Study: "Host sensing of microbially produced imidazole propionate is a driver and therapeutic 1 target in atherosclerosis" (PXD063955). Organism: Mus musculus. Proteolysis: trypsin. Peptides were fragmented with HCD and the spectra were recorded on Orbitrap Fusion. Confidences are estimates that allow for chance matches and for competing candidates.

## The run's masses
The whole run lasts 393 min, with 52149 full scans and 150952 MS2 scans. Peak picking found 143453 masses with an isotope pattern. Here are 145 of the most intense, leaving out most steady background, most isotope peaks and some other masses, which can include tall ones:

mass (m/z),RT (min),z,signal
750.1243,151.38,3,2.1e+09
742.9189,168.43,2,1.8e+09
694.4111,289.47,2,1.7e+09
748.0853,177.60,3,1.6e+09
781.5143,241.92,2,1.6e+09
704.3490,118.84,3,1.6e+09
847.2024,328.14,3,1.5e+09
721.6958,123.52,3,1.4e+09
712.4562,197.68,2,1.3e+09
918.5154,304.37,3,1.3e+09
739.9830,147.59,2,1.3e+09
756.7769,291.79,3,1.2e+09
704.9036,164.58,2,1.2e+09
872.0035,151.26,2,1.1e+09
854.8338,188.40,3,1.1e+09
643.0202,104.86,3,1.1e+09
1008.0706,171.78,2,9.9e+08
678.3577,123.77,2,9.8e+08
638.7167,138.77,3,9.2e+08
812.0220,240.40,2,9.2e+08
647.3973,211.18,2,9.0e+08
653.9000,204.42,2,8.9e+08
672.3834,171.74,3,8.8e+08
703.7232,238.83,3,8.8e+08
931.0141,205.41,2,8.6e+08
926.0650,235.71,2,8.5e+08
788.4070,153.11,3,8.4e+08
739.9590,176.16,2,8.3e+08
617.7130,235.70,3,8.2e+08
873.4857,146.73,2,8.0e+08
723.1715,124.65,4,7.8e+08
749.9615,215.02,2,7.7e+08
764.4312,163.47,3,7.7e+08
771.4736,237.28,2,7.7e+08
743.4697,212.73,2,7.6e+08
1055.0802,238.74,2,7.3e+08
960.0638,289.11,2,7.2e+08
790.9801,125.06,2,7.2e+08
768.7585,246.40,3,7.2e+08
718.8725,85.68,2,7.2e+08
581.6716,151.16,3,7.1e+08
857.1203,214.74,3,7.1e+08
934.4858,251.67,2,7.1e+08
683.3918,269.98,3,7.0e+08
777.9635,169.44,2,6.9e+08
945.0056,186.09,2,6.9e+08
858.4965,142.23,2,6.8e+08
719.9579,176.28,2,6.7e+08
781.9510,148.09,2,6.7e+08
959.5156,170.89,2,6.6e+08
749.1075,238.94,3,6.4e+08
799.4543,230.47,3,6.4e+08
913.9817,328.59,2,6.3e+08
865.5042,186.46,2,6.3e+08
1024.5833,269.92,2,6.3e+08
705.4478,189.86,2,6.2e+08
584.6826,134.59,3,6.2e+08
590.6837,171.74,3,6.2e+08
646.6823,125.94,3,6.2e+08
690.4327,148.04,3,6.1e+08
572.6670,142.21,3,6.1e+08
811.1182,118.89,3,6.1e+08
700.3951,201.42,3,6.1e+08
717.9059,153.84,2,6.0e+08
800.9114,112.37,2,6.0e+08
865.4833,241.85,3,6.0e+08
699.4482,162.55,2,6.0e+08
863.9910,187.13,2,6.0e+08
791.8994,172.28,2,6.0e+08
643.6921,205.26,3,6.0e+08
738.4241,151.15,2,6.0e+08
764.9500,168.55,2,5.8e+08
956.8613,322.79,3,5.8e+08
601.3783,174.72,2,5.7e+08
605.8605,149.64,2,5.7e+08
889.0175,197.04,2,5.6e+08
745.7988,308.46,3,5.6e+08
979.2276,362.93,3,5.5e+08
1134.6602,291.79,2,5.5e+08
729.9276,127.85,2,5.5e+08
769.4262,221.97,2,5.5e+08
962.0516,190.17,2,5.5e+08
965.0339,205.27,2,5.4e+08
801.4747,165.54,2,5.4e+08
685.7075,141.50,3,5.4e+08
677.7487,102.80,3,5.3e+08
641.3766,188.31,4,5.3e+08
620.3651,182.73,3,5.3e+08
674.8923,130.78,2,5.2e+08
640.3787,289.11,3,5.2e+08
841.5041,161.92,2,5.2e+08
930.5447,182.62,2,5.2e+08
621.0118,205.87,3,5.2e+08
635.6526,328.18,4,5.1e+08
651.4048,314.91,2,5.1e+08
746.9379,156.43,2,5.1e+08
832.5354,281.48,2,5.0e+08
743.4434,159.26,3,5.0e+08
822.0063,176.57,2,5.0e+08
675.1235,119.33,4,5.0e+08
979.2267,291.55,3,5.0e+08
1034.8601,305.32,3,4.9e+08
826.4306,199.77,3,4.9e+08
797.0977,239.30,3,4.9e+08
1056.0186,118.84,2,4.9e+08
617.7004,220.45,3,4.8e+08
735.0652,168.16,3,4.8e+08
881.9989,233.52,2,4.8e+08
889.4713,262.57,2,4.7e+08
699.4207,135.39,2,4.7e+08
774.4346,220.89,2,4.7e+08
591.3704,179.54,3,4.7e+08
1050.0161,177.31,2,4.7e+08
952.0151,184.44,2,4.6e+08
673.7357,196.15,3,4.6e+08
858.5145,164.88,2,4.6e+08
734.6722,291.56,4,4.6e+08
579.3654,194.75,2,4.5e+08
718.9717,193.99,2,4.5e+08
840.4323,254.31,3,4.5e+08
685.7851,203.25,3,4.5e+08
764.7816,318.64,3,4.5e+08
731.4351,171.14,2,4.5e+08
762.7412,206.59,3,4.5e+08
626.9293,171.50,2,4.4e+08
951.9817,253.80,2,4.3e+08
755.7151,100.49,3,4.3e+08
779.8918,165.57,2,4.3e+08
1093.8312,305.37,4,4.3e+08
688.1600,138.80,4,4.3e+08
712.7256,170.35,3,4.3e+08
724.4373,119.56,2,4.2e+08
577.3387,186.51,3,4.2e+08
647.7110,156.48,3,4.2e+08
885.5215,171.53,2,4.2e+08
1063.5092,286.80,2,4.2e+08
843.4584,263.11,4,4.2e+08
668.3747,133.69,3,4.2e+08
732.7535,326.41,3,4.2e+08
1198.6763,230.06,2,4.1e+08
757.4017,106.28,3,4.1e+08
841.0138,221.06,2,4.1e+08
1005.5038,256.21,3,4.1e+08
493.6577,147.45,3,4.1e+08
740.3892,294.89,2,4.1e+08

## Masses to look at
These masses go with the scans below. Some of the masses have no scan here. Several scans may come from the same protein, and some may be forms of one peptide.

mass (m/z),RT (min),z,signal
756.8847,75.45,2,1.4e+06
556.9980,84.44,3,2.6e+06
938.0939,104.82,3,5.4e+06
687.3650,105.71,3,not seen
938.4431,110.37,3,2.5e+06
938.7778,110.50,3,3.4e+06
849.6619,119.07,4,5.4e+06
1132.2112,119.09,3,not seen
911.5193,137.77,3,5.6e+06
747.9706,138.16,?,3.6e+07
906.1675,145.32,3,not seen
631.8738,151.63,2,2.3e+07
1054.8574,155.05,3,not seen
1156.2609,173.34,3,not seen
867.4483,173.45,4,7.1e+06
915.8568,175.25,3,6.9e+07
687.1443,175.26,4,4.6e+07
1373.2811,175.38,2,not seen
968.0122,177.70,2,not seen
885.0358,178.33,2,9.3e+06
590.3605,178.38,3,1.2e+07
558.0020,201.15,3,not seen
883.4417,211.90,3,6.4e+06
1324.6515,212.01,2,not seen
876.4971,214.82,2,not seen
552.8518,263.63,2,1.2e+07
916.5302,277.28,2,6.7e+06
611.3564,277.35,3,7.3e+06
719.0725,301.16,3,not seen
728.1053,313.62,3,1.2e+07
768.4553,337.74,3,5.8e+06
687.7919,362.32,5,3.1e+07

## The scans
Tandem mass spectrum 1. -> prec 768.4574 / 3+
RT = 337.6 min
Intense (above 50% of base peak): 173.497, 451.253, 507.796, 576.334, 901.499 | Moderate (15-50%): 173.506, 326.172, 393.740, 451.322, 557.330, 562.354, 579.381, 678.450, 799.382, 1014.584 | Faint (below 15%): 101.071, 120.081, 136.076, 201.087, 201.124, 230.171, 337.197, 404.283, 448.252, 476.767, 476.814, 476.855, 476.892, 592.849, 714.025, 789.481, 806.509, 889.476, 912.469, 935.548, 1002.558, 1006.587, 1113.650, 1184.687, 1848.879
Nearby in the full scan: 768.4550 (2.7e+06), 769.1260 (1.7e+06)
Interpreted peaks: 451.322 [y1], 579.381 [y2], 678.450 [y3], 806.509 [y4], 935.548 [y5], 1006.587 [y6], 404.283 [b1], 576.334 [b3], 901.499 [b6], 1014.584 [b7], 1113.650 [b8], 1184.687 [b9], 562.354 [y2-NH3], 789.481 [y4-NH3], 201.087 [int AE], 326.172 [int DPL], 101.071 [immonium Q]
First choice: (+304.21)-VGDPLDLVALAEQVQK(+304.21)
How sure: 0.99
Could also be: n/a
Protein: Uncharacterized protein C1orf50 homolog (Q5EBG8)
Probably mixed in: (+304.21)-SYEDLVTSTLQEALATTR, 3+, precursor 768.08. Ions: 448.252 [y4], 799.382 [b4], 889.476 [y8], 912.469 [b5], 1002.558 [y9]

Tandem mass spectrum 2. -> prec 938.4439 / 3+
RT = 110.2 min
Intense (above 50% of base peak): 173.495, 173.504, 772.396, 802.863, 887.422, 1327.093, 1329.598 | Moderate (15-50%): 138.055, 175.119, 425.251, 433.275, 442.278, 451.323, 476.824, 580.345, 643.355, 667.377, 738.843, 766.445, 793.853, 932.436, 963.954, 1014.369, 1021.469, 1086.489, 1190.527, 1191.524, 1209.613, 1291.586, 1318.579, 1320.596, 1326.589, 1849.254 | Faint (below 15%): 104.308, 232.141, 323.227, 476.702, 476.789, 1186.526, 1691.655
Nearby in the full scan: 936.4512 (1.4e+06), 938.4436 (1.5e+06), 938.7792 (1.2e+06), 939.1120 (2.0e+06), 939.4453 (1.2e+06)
Interpreted peaks: 175.119 [y1], 232.141 [y2], 442.278 [y4], 643.355 [y6], 772.396 [y7], 887.422 [y8], 1190.527 [y11], 802.863 [y14++], 433.275 [b1], 580.345 [b2], 667.377 [b3], 766.445 [b4], 1209.613 [b8], 963.954 [b14++], 1021.469 [b15++], 1186.526 [b18++], 1291.586 [b20++], 425.251 [y4-NH3], 793.853 [y14-H2O++], 932.436 [parent-H2O+++]
First choice: (+304.21)-QFSVQAEDERESTDDESNPLGR
How sure: 0.99
Could also be: n/a
Protein: E3 ubiquitin-protein ligase TRIP12 (Trip12, G5E870)

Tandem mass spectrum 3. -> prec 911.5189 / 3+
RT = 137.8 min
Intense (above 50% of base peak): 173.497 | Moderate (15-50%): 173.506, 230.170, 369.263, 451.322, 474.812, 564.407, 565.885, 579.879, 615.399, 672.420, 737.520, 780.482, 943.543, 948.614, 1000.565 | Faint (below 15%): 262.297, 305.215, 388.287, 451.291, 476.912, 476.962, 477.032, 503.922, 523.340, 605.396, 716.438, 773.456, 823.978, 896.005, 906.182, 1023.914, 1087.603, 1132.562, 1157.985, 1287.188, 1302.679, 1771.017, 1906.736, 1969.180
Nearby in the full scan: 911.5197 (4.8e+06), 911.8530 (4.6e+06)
Interpreted peaks: 451.322 [y1], 564.407 [y2], 780.482 [y4], 943.543 [y5], 1000.565 [y6], 1087.603 [y7], 1302.679 [y9], 737.520 [b1], 369.263 [b1++], 948.614 [b3], 474.812 [b3++], 523.340 [b4++], 579.879 [b5++], 615.399 [b6++], 672.420 [b7++], 305.215 [intact tag]
First choice: (+304.21)-K(+304.21)PNPLANSNTSGYSELK(+304.21)
How sure: 0.99
Could also be: n/a
Protein: E3 ubiquitin-protein ligase TRIP12 (Trip12, G5E870)

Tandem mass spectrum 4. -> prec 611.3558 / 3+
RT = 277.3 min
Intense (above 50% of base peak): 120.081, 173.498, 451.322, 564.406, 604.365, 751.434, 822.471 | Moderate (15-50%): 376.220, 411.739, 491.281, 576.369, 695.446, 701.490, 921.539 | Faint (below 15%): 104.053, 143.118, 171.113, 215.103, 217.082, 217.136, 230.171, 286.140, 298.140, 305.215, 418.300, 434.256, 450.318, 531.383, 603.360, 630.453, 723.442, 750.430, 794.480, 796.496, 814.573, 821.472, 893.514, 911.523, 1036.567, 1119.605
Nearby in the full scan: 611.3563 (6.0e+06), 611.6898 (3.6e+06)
Interpreted peaks: 451.322 [y1], 564.406 [y2], 695.446 [y3], 796.496 [y4], 911.523 [y5], 434.256 [b1], 491.281 [b2], 604.365 [b3], 751.434 [b4], 822.471 [b5], 921.539 [b6], 1036.567 [b7], 893.514 [y5-H2O], 1119.605 [b8-H2O], 576.369 [a3], 723.442 [a4], 794.480 [a5], 143.118 [int GI-CO], 171.113 [int GI], 215.103 [int VD], 217.082 [int DT], 286.140 [int AVD], 104.053 [immonium M], 120.081 [immonium F], 305.215 [intact tag]
First choice: (+304.21)-EGIFAVDTMLK(+304.21)
How sure: 0.99
Could also be: n/a
Protein: E3 ubiquitin-protein ligase TRIP12 (Trip12, G5E870)

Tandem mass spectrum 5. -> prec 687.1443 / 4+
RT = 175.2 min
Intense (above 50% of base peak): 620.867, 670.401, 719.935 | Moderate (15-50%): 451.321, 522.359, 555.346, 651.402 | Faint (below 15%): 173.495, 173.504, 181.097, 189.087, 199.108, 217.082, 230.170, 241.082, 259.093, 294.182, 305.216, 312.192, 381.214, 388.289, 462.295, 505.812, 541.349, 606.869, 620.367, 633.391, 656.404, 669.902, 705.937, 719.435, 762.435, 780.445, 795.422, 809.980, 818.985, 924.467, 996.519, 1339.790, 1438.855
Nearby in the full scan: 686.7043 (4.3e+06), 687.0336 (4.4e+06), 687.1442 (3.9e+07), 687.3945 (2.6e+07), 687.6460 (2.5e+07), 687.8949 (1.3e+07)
Interpreted peaks: 451.321 [y1], 522.359 [y2], 651.402 [y3], 780.445 [y4], 996.519 [y6], 462.295 [b3++], 505.812 [b4++], 555.346 [b5++], 620.867 [b6++], 1339.790 [b7], 670.401 [b7++], 1438.855 [b8], 719.935 [b8++], 818.985 [b10++], 633.391 [y3-H2O], 762.435 [y4-H2O], 809.980 [b10-H2O++], 181.097 [int PT-H2O], 189.087 [int ES-CO], 199.108 [int PT], 217.082 [int ES], 241.082 [int EE-H2O], 259.093 [int EE], 294.182 [int PTL-H2O], 312.192 [int PTL], 305.216 [intact tag]
First choice: (+304.21)-K(+304.21)GESVMVVPTLSEEEAK(+304.21)
How sure: 0.99
Could also be: n/a
Protein: Peroxiredoxin-6 (Prdx6, O08709)

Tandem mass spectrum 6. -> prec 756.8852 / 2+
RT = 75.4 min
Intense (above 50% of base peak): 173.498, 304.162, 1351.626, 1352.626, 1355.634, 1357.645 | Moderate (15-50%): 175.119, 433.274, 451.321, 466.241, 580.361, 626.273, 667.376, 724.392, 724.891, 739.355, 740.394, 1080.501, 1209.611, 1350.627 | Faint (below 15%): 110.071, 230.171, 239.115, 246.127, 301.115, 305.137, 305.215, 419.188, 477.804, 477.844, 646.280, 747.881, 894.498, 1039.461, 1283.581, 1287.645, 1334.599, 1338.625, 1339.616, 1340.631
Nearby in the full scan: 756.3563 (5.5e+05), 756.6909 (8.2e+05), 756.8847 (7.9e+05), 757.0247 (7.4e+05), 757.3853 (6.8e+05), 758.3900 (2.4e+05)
Compared with scan 2, the neutral mass is about 1300.55 Da lighter. Shared peaks include scan 2's b1, b3, b8 and y1.
Interpreted peaks: 175.119 [y1], 304.162 [y2], 419.188 [y3], 1080.501 [y9], 433.274 [b1], 667.376 [b3], 894.498 [b5], 1209.611 [b8], 747.881 [parent-H2O++], 305.215 [intact tag]
First choice: (+304.21)-QFSVQAEDER
How sure: 0.99
Could also be: n/a
Protein: E3 ubiquitin-protein ligase TRIP12 (Trip12, G5E870)

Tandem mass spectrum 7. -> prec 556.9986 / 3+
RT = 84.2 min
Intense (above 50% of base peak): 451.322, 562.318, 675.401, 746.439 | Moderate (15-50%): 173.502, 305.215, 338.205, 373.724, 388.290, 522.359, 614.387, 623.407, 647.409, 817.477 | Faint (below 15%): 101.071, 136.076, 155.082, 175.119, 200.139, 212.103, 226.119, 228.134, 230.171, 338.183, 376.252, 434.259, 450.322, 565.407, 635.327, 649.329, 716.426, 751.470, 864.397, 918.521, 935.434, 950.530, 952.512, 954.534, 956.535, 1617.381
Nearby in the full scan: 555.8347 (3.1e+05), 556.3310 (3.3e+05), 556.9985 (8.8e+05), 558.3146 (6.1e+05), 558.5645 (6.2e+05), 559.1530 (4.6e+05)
Interpreted peaks: 451.322 [y1], 522.359 [y2], 623.407 [y3], 751.470 [y4], 434.259 [b1], 562.318 [b3], 675.401 [b4], 746.439 [b5], 817.477 [b6], 918.521 [b7], 647.409 [a4], 101.071 [immonium Q], 305.215 [intact tag]
First choice: (+304.21)-EAGIAATQTAK(+304.21)
How sure: 0.99
Could also be: n/a
Protein: Cholesin (Chlsn, Q9CXL3)

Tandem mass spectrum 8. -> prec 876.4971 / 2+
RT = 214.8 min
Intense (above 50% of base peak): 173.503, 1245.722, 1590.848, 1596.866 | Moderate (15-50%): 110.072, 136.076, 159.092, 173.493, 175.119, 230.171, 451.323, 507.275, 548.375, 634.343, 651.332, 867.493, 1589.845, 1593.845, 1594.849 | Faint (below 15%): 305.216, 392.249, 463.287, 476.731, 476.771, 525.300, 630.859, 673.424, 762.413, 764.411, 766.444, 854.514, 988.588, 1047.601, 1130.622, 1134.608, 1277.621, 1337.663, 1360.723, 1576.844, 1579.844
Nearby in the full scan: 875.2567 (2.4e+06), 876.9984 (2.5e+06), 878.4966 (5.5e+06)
Interpreted peaks: 175.119 [y1], 762.413 [y8], 988.588 [y10], 1245.722 [y13], 1360.723 [y14], 392.249 [b1], 507.275 [b2], 651.332 [b4], 764.411 [b5], 1047.601 [b8], 867.493 [parent-H2O++], 305.216 [intact tag]
First choice: (+304.21)-SDGSLLLGVSSLSGR
How sure: 0.99
Could also be: n/a
Protein: Methylosome protein WDR77 (Wdr77, Q99J09)

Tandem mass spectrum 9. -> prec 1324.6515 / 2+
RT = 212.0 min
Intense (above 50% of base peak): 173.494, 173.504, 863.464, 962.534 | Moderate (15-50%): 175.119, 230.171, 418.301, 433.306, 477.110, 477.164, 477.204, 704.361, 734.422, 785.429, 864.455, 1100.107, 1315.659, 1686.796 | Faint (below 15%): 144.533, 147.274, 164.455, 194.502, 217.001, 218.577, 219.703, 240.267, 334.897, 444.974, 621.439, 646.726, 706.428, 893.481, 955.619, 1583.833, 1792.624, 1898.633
Interpreted peaks: 175.119 [y1], 704.361 [y6], 1686.796 [y16], 418.301 [b1], 734.422 [b4], 863.464 [b5], 962.534 [b6], 706.428 [a4], 1315.659 [parent-H2O++]
First choice: (+304.21)-LC(+57.02)GVEVPLSSPAADEDAETEVR
How sure: 0.90
Could also be: n/a
Protein: Sphingosine-1-phosphate phosphatase 1 (Sgpp1, Q9JI99)

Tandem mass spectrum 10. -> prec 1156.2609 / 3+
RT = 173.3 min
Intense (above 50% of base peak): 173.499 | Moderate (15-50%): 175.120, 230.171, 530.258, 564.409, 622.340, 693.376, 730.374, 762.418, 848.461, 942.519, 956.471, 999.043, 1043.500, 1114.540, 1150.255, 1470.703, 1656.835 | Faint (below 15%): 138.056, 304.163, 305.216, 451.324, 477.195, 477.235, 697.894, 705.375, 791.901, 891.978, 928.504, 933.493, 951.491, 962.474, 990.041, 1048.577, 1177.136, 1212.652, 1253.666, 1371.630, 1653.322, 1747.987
Interpreted peaks: 175.120 [y1], 304.163 [y2], 530.258 [y4], 730.374 [y6], 956.471 [y8], 1043.500 [y9], 1114.540 [y10], 1371.630 [y12], 1470.703 [y13], 622.340 [b3], 693.376 [b4], 962.474 [b7], 697.894 [b8++], 762.418 [b9++], 848.461 [b11++], 891.978 [b12++], 999.043 [b14++], 1048.577 [b15++], 1177.136 [b17++], 1212.652 [b18++], 933.493 [b13-H2O++], 990.041 [b14-H2O++], 1150.255 [parent-H2O+++], 305.216 [intact tag]
First choice: (+304.21)-TSEAGPDK(+304.21)ETASTLVQEASPELSPEER
How sure: 0.99
Could also be: n/a
Protein: Cholesin (Chlsn, Q9CXL3)

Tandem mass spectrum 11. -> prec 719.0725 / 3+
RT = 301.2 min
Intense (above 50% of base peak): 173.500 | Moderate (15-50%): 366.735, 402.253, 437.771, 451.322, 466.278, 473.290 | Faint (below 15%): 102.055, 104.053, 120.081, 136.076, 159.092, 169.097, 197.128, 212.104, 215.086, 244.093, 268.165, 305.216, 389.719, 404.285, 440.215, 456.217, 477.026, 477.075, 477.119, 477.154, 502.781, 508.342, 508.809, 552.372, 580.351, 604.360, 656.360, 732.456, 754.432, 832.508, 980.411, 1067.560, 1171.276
Interpreted peaks: 466.278 [y4], 1067.560 [y10], 732.456 [b4], 104.053 [immonium M], 305.216 [intact tag]
First choice: (+304.21)-SVLQAAAAAAASMQLPPPR at M+1
How sure: 0.60
Could also be: none of these 0.40
Protein: TOX high mobility group box family member 4 (Tox4, Q8BU11), if the peptide is right

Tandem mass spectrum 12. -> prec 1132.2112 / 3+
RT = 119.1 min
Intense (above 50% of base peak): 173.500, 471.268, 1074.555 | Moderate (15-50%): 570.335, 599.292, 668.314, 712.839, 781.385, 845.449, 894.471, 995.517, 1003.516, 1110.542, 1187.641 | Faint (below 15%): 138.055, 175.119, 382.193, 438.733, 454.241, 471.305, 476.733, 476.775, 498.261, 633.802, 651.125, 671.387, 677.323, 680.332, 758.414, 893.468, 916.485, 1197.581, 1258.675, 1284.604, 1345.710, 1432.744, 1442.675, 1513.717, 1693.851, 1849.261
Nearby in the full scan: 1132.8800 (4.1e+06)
Interpreted peaks: 175.119 [y1], 471.268 [y5], 570.335 [y6], 671.387 [y7], 758.414 [y8], 845.449 [y9], 916.485 [y10], 1003.516 [y11], 1074.555 [y12], 1187.641 [y13], 1258.675 [y14], 1345.710 [y15], 1432.744 [y16], 1693.851 [y19], 680.332 [b4], 781.385 [b5], 894.471 [b6], 995.517 [b7], 1110.542 [b8], 1197.581 [b9], 1284.604 [b10], 1442.675 [b12], 1513.717 [b13], 454.241 [y5-NH3]
First choice: (+304.21)-AGC(+57.02)STITDSSSAASTSSSSSAIASASSTVPAGAR
How sure: 0.99
Could also be: n/a
Protein: E3 ubiquitin-protein ligase TRIP12 (Trip12, G5E870)

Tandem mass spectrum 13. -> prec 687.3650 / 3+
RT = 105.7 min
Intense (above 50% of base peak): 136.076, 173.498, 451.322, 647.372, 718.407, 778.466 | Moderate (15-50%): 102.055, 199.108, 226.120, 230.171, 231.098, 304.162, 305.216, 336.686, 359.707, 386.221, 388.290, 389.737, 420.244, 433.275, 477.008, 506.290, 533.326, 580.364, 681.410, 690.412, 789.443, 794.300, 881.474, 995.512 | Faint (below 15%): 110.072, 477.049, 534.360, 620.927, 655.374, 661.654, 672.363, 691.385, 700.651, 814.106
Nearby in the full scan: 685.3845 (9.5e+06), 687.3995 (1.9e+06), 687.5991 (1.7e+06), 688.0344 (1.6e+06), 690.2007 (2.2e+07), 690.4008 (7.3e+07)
Interpreted peaks: 451.322 [y1], 580.364 [y2], 681.410 [y3], 778.466 [y4], 389.737 [y4++], 420.244 [b1], 533.326 [b2], 647.372 [b3], 718.407 [b4], 881.474 [b5], 995.512 [b6], 690.412 [a4], 199.108 [int TP], 231.098 [int ET], 102.055 [immonium E], 136.076 [immonium Y], 305.216 [intact tag]
First choice: (+304.21)-DINAYNGETPTEK(+304.21)
How sure: 0.99
Could also be: n/a
Protein: Peroxiredoxin-6 (Prdx6, O08709)

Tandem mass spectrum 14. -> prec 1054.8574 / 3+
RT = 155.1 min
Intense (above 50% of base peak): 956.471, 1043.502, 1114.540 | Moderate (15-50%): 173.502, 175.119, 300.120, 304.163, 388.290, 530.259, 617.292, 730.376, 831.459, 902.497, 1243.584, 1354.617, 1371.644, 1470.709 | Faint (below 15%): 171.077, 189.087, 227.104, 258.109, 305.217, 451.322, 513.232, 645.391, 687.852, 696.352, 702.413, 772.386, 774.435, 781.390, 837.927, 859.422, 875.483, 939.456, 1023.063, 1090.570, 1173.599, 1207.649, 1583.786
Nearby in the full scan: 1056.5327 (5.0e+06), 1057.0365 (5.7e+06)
Against scan 10, the neutral mass is about 304.21 Da lighter. The peaks in common include that scan's y2, y4, y6, y8, y9, y10, y12 and y13. Moved by the same mass, divided by the ion's charge: that scan's b11++ to 696.352.
Interpreted peaks: 175.119 [y1], 304.163 [y2], 530.259 [y4], 617.292 [y5], 730.376 [y6], 859.422 [y7], 956.471 [y8], 1043.502 [y9], 1114.540 [y10], 1243.584 [y11], 1371.644 [y12], 1470.709 [y13], 1583.786 [y14], 189.087 [b2], 1090.570 [b8], 696.352 [b11++], 513.232 [y4-NH3], 1354.617 [y12-NH3], 171.077 [b2-H2O], 300.120 [b3-H2O], 781.390 [b13-H2O++], 837.927 [b14-H2O++], 227.104 [int PE], 258.109 [int QE], 645.391 [int PDK(+304.21)], 702.413 [int GPDK(+304.21)], 774.435 [int PDK(+304.21)E], 875.483 [int PDK(+304.21)ET], 305.217 [intact tag]
First choice: TSEAGPDK(+304.21)ETASTLVQEASPELSPEER
How sure: 0.99
Could also be: n/a
Protein: Cholesin (Chlsn, Q9CXL3)

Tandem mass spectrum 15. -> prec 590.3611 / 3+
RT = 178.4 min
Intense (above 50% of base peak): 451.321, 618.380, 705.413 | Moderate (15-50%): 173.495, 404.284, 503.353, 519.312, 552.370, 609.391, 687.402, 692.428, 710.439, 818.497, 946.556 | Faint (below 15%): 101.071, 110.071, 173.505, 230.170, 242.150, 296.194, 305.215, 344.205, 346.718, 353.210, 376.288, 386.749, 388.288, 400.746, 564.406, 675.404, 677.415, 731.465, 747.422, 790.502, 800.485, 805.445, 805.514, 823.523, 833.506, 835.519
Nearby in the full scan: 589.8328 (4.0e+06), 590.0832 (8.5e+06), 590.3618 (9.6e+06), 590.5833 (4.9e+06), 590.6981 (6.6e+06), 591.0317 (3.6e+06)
Interpreted peaks: 451.321 [y1], 552.370 [y2], 609.391 [y3], 710.439 [y4], 823.523 [y5], 404.284 [b1], 503.353 [b2], 618.380 [b3], 705.413 [b4], 818.497 [b5], 946.556 [b6], 296.194 [y3-H2O++], 692.428 [y4-H2O], 346.718 [y4-H2O++], 805.514 [y5-H2O], 687.402 [b4-H2O], 800.485 [b5-H2O], 376.288 [a1], 677.415 [a4], 790.502 [a5], 242.150 [int LQ], 101.071 [immonium Q], 305.215 [intact tag]
First choice: (+304.21)-VVDSLQLTGTK(+304.21)
How sure: 0.99
Could also be: n/a
Protein: Peroxiredoxin-6 (Prdx6, O08709)

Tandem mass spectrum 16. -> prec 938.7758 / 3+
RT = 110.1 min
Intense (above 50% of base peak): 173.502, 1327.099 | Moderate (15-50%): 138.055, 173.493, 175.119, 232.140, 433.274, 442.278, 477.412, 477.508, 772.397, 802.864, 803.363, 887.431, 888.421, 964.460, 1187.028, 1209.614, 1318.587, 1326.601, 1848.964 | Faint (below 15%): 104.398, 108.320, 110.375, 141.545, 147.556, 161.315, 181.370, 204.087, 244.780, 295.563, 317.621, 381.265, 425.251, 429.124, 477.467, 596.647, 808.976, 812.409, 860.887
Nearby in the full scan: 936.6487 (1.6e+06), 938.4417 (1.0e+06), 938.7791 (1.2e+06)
Interpreted peaks: 175.119 [y1], 232.140 [y2], 442.278 [y4], 772.397 [y7], 887.431 [y8], 802.864 [y14++], 433.274 [b1], 1209.614 [b8], 812.409 [b11++], 425.251 [y4-NH3], 803.363 [y14++ iso1]
First choice: (+304.21)-QFSVQAEDERESTDDESNPLGR at M+1
How sure: 0.40
Could also be: none of these 0.60
Protein: E3 ubiquitin-protein ligase TRIP12 (Trip12, G5E870), if the peptide is right

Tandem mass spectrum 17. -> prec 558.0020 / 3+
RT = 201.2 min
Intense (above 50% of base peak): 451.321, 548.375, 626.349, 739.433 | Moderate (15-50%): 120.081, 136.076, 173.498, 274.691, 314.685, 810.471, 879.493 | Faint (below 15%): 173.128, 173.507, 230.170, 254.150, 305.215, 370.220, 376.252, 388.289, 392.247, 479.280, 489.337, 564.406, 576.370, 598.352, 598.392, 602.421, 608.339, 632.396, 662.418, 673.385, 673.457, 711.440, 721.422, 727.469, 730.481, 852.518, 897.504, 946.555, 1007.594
Interpreted peaks: 451.321 [y1], 548.375 [y2], 274.691 [y2++], 662.418 [y3], 392.247 [b1], 479.280 [b2], 626.349 [b3], 739.433 [b4], 810.471 [b5], 897.504 [b6], 608.339 [b3-H2O], 721.422 [b4-H2O], 879.493 [b6-H2O], 598.352 [a3], 711.440 [a4], 120.081 [immonium F], 305.215 [intact tag]
First choice: (+304.21)-SSFLASLNPK(+304.21)
How sure: 0.99
Could also be: n/a
Protein: E3 ubiquitin-protein ligase TRIP12 (Trip12, G5E870)

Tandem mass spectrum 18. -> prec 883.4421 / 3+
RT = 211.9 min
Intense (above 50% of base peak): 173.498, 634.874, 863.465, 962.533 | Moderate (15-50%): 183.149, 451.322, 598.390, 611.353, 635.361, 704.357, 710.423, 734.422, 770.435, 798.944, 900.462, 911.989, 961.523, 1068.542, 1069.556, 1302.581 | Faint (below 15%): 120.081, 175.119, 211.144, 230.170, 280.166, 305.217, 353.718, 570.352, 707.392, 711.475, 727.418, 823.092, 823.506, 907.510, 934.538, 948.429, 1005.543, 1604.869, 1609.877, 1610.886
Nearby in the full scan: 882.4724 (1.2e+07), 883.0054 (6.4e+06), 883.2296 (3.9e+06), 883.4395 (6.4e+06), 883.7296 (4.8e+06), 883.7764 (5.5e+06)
Same neutral mass as scan 9, in a different charge state and at about the same time. The peaks in common include scan 9's b4, b5, b6, y1 and y6.
Interpreted peaks: 175.119 [y1], 704.357 [y6], 948.429 [y8], 1302.581 [y12], 635.361 [b3], 734.422 [b4], 863.465 [b5], 962.533 [b6], 934.538 [a6], 305.217 [intact tag]
First choice: (+304.21)-LC(+57.02)GVEVPLSSPAADEDAETEVR
How sure: 0.90
Could also be: n/a
Protein: Sphingosine-1-phosphate phosphatase 1 (Sgpp1, Q9JI99)

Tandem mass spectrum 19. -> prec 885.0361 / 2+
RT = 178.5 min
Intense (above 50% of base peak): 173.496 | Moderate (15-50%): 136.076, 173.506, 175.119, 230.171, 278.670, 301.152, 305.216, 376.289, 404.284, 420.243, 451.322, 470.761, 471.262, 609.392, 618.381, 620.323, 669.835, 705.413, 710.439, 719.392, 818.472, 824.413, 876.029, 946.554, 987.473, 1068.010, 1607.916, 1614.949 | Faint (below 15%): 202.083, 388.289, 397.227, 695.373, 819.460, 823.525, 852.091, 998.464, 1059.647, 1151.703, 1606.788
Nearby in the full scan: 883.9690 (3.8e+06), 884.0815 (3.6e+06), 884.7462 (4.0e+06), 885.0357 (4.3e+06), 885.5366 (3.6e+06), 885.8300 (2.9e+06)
The same neutral mass as scan 15, in a different charge state and at about the same time. The peaks in common include that scan's b1, b3, b4, b6, y1, y3, y4 and y5.
Interpreted peaks: 451.322 [y1], 609.392 [y3], 710.439 [y4], 823.525 [y5], 1151.703 [y8], 404.284 [b1], 618.381 [b3], 705.413 [b4], 946.554 [b6], 1059.647 [b7], 376.289 [a1], 876.029 [parent-H2O++], 305.216 [intact tag]
First choice: (+304.21)-VVDSLQLTGTK(+304.21)
How sure: 0.99
Could also be: n/a
Protein: Peroxiredoxin-6 (Prdx6, O08709)

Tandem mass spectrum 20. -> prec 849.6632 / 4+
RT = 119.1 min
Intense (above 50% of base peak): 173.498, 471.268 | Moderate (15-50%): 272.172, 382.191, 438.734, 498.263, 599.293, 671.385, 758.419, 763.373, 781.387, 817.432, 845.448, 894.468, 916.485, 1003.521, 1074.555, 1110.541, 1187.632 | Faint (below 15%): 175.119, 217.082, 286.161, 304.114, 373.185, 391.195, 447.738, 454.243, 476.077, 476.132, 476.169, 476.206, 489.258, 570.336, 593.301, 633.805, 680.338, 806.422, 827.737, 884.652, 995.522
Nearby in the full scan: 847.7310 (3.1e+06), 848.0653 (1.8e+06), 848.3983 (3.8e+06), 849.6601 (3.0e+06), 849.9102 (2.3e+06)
Interpreted peaks: 175.119 [y1], 471.268 [y5], 570.336 [y6], 671.385 [y7], 758.419 [y8], 845.448 [y9], 916.485 [y10], 1003.521 [y11], 1074.555 [y12], 1187.632 [y13], 593.301 [b3], 680.338 [b4], 781.387 [b5], 894.468 [b6], 995.522 [b7], 1110.541 [b8], 454.243 [y5-NH3], 763.373 [b5-H2O], 217.082 [int TD], 304.114 [int TDS]
First choice: (+304.21)-AGC(+57.02)STITDSSSAASTSSSSSAIASASSTVPAGAR at M+1
How sure: 0.90
Could also be: n/a
Protein: E3 ubiquitin-protein ligase TRIP12 (Trip12, G5E870)

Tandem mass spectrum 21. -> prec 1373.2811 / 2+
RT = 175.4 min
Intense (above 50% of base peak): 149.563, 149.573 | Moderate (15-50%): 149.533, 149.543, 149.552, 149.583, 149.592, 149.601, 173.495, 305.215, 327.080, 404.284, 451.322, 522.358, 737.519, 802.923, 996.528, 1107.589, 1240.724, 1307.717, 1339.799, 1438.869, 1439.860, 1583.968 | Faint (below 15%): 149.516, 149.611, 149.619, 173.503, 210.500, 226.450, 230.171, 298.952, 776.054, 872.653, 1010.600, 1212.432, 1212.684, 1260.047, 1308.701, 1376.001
The same neutral mass as scan 5, in a different charge state and at about the same time. Shared peaks include scan 5's b7, b8, y1, y2 and y6.
Interpreted peaks: 451.322 [y1], 522.358 [y2], 996.528 [y6], 1307.717 [y9], 737.519 [b1], 1010.600 [b4], 1240.724 [b6], 1339.799 [b7], 1438.869 [b8], 305.215 [intact tag], 1439.860 [b8 iso1]
First choice: (+304.21)-K(+304.21)GESVMVVPTLSEEEAK(+304.21)
How sure: 0.99
Could also be: n/a
Protein: Peroxiredoxin-6 (Prdx6, O08709)

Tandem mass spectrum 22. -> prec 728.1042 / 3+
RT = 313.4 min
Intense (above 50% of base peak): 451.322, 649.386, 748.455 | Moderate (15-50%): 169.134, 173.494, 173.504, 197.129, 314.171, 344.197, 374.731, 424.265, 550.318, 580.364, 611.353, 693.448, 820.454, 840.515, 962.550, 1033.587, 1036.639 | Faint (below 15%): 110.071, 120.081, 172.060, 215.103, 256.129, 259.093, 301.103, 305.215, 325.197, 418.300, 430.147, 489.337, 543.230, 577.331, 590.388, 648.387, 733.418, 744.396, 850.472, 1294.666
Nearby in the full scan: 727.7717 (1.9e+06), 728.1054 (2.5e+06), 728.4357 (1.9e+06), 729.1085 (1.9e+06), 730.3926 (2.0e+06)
Interpreted peaks: 451.322 [y1], 580.364 [y2], 693.448 [y3], 840.515 [y4], 1036.639 [y6], 550.318 [b3], 649.386 [b4], 748.455 [b5], 962.550 [b7], 1033.587 [b8], 169.134 [int PV-CO], 197.129 [int PV], 215.103 [int VD], 314.171 [int VVD], 344.197 [int PVF], 120.081 [immonium F], 305.215 [intact tag]
First choice: (+304.21)-SSAVVVDAIPVFLEK(+304.21)
How sure: 0.99
Could also be: n/a
Protein: E3 ubiquitin-protein ligase TRIP12 (Trip12, G5E870)

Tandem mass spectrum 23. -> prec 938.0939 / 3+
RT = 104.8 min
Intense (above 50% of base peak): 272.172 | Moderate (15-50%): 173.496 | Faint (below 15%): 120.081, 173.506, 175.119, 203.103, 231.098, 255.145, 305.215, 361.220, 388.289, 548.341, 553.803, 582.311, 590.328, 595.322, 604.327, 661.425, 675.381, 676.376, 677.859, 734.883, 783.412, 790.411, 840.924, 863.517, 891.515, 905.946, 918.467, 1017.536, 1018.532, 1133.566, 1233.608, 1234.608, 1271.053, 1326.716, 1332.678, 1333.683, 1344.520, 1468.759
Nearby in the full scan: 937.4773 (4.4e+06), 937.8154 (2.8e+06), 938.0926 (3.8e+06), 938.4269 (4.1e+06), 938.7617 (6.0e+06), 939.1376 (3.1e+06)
Interpreted peaks: 175.119 [y1], 272.172 [y2], 1344.520 [y11], 553.803 [b7++], 604.327 [b8++], 677.859 [b9++], 1468.759 [b10], 734.883 [b10++], 783.412 [b11++], 840.924 [b12++], 1271.053 [b19++], 255.145 [y2-NH3], 595.322 [b8-H2O++], 203.103 [int ET-CO], 231.098 [int ET], 120.081 [immonium F], 305.215 [intact tag]
First choice: (+304.21)-RVSVC(+57.02)AETFNPDEEEEDNDPR
How sure: 0.90
Could also be: n/a
Protein: cAMP-dependent protein kinase type II-alpha regulatory subunit (Prkar2a, P12367)

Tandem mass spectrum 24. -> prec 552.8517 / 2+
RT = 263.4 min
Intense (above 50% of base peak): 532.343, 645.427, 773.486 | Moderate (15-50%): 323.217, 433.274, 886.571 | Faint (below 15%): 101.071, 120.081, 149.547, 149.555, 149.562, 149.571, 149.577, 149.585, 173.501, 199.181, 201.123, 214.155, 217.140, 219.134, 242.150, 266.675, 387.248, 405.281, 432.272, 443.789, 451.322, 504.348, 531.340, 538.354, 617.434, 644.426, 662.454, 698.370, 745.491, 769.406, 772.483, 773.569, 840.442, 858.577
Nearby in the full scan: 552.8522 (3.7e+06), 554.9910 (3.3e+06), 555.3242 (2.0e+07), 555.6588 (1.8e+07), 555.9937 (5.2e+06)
Interpreted peaks: 219.134 [y2], 433.274 [b1], 532.343 [b2], 645.427 [b3], 773.486 [b4], 886.571 [b5], 201.123 [y2-H2O], 405.281 [a1], 504.348 [a2], 617.434 [a3], 745.491 [a4], 858.577 [a5], 214.155 [int LQ-CO], 242.150 [int LQ], 101.071 [immonium Q]
First choice: (+304.21)-QVLQLLS
How sure: 0.98
Could also be: n/a
Protein: Cholesin (Chlsn, Q9CXL3)

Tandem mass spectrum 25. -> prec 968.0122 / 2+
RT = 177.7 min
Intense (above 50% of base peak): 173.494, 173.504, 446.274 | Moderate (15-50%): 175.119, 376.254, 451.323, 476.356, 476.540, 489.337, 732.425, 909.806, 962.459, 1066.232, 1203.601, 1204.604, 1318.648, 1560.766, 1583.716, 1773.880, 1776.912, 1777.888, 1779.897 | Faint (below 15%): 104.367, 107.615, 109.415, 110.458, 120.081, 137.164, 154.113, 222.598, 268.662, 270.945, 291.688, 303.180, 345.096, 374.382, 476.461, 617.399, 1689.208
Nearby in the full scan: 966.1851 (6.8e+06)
Interpreted peaks: 175.119 [y1], 446.274 [y4], 1203.601 [y12], 376.254 [b1], 489.337 [b2], 617.399 [b3], 732.425 [b4], 1204.604 [y12 iso1]
First choice: (+304.21)-ALQDLENAASGDATVR
How sure: 0.90
Could also be: n/a
Protein: Regulation of nuclear pre-mRNA domain-containing protein 1B (Rprd1b, Q9CSU0)

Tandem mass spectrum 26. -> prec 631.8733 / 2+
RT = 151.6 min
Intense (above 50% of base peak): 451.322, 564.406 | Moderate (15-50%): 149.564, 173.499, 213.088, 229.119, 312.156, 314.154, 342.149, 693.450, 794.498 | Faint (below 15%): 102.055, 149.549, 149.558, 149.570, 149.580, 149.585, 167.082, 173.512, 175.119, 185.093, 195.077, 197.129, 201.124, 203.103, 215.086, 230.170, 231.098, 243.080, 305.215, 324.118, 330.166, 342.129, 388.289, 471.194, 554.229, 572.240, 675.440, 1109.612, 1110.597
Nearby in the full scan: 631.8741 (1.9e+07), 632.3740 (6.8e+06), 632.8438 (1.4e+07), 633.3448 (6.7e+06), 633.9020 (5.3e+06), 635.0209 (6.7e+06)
Interpreted peaks: -
First choice: unassigned

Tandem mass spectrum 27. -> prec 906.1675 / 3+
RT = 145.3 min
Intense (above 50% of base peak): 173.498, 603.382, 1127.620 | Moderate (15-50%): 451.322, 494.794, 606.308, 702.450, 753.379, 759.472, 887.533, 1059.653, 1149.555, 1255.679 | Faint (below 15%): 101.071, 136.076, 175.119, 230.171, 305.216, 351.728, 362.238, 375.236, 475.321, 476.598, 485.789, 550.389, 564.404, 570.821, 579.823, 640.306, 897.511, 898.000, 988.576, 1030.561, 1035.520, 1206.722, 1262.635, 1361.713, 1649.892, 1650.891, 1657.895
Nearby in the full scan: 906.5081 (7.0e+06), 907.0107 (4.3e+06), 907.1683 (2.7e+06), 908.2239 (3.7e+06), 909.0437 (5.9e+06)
Interpreted peaks: 175.119 [y1], 375.236 [y3], 1030.561 [y9], 1127.620 [y10], 1255.679 [y11], 362.238 [b1], 475.321 [b2], 603.382 [b3], 702.450 [b4], 759.472 [b5], 887.533 [b6], 988.576 [b7], 640.306 [int PSQQAQ], 101.071 [immonium Q], 305.216 [intact tag]
First choice: (+304.21)-GLQVGQTSTATIQPSQQAQIVTR
How sure: 0.99
Could also be: n/a
Protein: TOX high mobility group box family member 4 (Tox4, Q8BU11)
Probably mixed in: (+304.21)-GEDFPANNIVK(+304.21), 2+, precursor 906.51. Ions: 451.322 [y1], 550.389 [y2], 606.308 [b3], 753.379 [b4], 1059.653 [y7], 1149.555 [b8], 1206.722 [y8], 1262.635 [b9], 1361.713 [b10]

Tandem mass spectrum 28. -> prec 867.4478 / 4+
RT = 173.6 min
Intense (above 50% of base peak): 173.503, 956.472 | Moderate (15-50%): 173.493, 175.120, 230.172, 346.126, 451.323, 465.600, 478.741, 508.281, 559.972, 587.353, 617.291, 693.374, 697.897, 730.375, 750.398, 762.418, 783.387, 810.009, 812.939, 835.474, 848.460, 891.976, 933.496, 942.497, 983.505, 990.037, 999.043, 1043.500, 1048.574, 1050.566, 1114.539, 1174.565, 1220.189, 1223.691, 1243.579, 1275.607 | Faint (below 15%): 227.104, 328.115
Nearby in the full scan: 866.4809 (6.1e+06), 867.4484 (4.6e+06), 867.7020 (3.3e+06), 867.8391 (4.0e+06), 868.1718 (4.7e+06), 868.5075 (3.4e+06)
The same neutral mass as scan 10, in a different charge state and at about the same time. The peaks in common include scan 10's b12++, b14++, b15++, y1, y6, y8, y9 and y10.
Interpreted peaks: 175.120 [y1], 617.291 [y5], 730.375 [y6], 956.472 [y8], 478.741 [y8++], 1043.500 [y9], 1114.539 [y10], 1243.579 [y11], 693.374 [b4], 750.398 [b5], 697.897 [b8++], 762.418 [b9++], 812.939 [b10++], 848.460 [b11++], 891.976 [b12++], 942.497 [b13++], 999.043 [b14++], 1048.574 [b15++], 783.387 [y14-H2O++], 933.496 [b13-H2O++], 990.037 [b14-H2O++], 227.104 [int PE]
First choice: (+304.21)-TSEAGPDK(+304.21)ETASTLVQEASPELSPEER
How sure: 0.99
Could also be: n/a
Protein: Cholesin (Chlsn, Q9CXL3)

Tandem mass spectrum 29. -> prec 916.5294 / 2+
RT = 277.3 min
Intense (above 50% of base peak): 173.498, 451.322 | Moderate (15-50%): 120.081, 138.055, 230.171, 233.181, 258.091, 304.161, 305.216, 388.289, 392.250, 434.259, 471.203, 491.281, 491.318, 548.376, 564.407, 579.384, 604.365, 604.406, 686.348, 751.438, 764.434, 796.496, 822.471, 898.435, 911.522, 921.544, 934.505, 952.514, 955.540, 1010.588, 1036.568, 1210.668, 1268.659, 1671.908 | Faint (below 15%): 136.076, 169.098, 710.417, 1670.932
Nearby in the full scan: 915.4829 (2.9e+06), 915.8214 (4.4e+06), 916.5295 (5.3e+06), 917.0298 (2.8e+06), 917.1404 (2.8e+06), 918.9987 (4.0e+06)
The same neutral mass as scan 4, in a different charge state and at about the same time. Recurring here: scan 4's b4, b5, b6, b7, y1, y2, y4 and y5.
Interpreted peaks: 451.322 [y1], 564.407 [y2], 796.496 [y4], 911.522 [y5], 1010.588 [y6], 434.259 [b1], 491.281 [b2], 604.365 [b3], 751.438 [b4], 822.471 [b5], 921.544 [b6], 1036.568 [b7], 1268.659 [b9], 120.081 [immonium F], 305.216 [intact tag]
First choice: (+304.21)-EGIFAVDTMLK(+304.21)
How sure: 0.99
Could also be: n/a
Protein: E3 ubiquitin-protein ligase TRIP12 (Trip12, G5E870)

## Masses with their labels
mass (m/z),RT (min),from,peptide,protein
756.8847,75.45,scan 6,(+304.21)-QFSVQAEDER,Trip12
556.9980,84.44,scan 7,(+304.21)-EAGIAATQTAK(+304.21),Chlsn
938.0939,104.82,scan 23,(+304.21)-RVSVC(+57.02)AETFNPDEEEEDNDPR,Prkar2a
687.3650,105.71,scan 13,(+304.21)-DINAYNGETPTEK(+304.21),Prdx6
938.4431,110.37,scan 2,(+304.21)-QFSVQAEDERESTDDESNPLGR,Trip12
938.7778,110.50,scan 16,(+304.21)-QFSVQAEDERESTDDESNPLGR at M+1 (only a guess),"Trip12, if the peptide is right"
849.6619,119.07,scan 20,(+304.21)-AGC(+57.02)STITDSSSAASTSSSSSAIASASSTVPAGAR at M+1,Trip12
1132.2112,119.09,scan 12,(+304.21)-AGC(+57.02)STITDSSSAASTSSSSSAIASASSTVPAGAR,Trip12
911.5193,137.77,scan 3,(+304.21)-K(+304.21)PNPLANSNTSGYSELK(+304.21),Trip12
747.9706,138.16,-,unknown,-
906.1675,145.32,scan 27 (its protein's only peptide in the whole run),(+304.21)-GLQVGQTSTATIQPSQQAQIVTR,Tox4 (rests on one peptide)
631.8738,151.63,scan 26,unknown,-
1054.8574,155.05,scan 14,TSEAGPDK(+304.21)ETASTLVQEASPELSPEER,Chlsn
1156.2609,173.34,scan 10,(+304.21)-TSEAGPDK(+304.21)ETASTLVQEASPELSPEER,Chlsn
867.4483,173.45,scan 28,(+304.21)-TSEAGPDK(+304.21)ETASTLVQEASPELSPEER,Chlsn
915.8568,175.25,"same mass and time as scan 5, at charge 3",(+304.21)-K(+304.21)GESVMVVPTLSEEEAK(+304.21),Prdx6
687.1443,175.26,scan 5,(+304.21)-K(+304.21)GESVMVVPTLSEEEAK(+304.21),Prdx6
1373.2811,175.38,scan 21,(+304.21)-K(+304.21)GESVMVVPTLSEEEAK(+304.21),Prdx6
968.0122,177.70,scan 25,(+304.21)-ALQDLENAASGDATVR,Rprd1b
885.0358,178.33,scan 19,(+304.21)-VVDSLQLTGTK(+304.21),Prdx6
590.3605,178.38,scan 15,(+304.21)-VVDSLQLTGTK(+304.21),Prdx6
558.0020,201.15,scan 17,(+304.21)-SSFLASLNPK(+304.21),Trip12
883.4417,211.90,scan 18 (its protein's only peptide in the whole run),(+304.21)-LC(+57.02)GVEVPLSSPAADEDAETEVR,Sgpp1 (rests on one peptide)
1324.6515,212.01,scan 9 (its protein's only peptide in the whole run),(+304.21)-LC(+57.02)GVEVPLSSPAADEDAETEVR,Sgpp1 (rests on one peptide)
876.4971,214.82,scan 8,(+304.21)-SDGSLLLGVSSLSGR,Wdr77
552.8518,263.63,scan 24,(+304.21)-QVLQLLS,Chlsn
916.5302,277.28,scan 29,(+304.21)-EGIFAVDTMLK(+304.21),Trip12
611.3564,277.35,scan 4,(+304.21)-EGIFAVDTMLK(+304.21),Trip12
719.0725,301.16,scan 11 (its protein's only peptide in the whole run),(+304.21)-SVLQAAAAAAASMQLPPPR at M+1 (uncertain),"Tox4, if the peptide is right (rests on one peptide)"
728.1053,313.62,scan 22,(+304.21)-SSAVVVDAIPVFLEK(+304.21),Trip12
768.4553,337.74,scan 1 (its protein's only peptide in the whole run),(+304.21)-VGDPLDLVALAEQVQK(+304.21),Uncharacterized protein C1orf50 homolog (Q5EBG8) (rests on one peptide)
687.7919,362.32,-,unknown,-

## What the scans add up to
- Scans 2, 3, 4, 6, 12, 17, 20, 22 and 29: 7 peptides of E3 ubiquitin-protein ligase TRIP12 (Trip12, G5E870). These scans cover residues 188-221, 521-535, 747-757, 832-848, 1072-1081 and 1398-1419 of its 2025 residues. Scan 16 may belong here too.
- Scans 5, 13, 15, 19 and 21: 3 peptides of Peroxiredoxin-6 (Prdx6, O08709). These scans cover residues 85-97, 163-173 and 183-199 of its 224 residues.
- Scans 7, 10, 14, 24 and 28: 3 peptides of Cholesin (Chlsn, Q9CXL3). These scans cover residues 30-56, 77-87 and 189-195 of its 195 residues.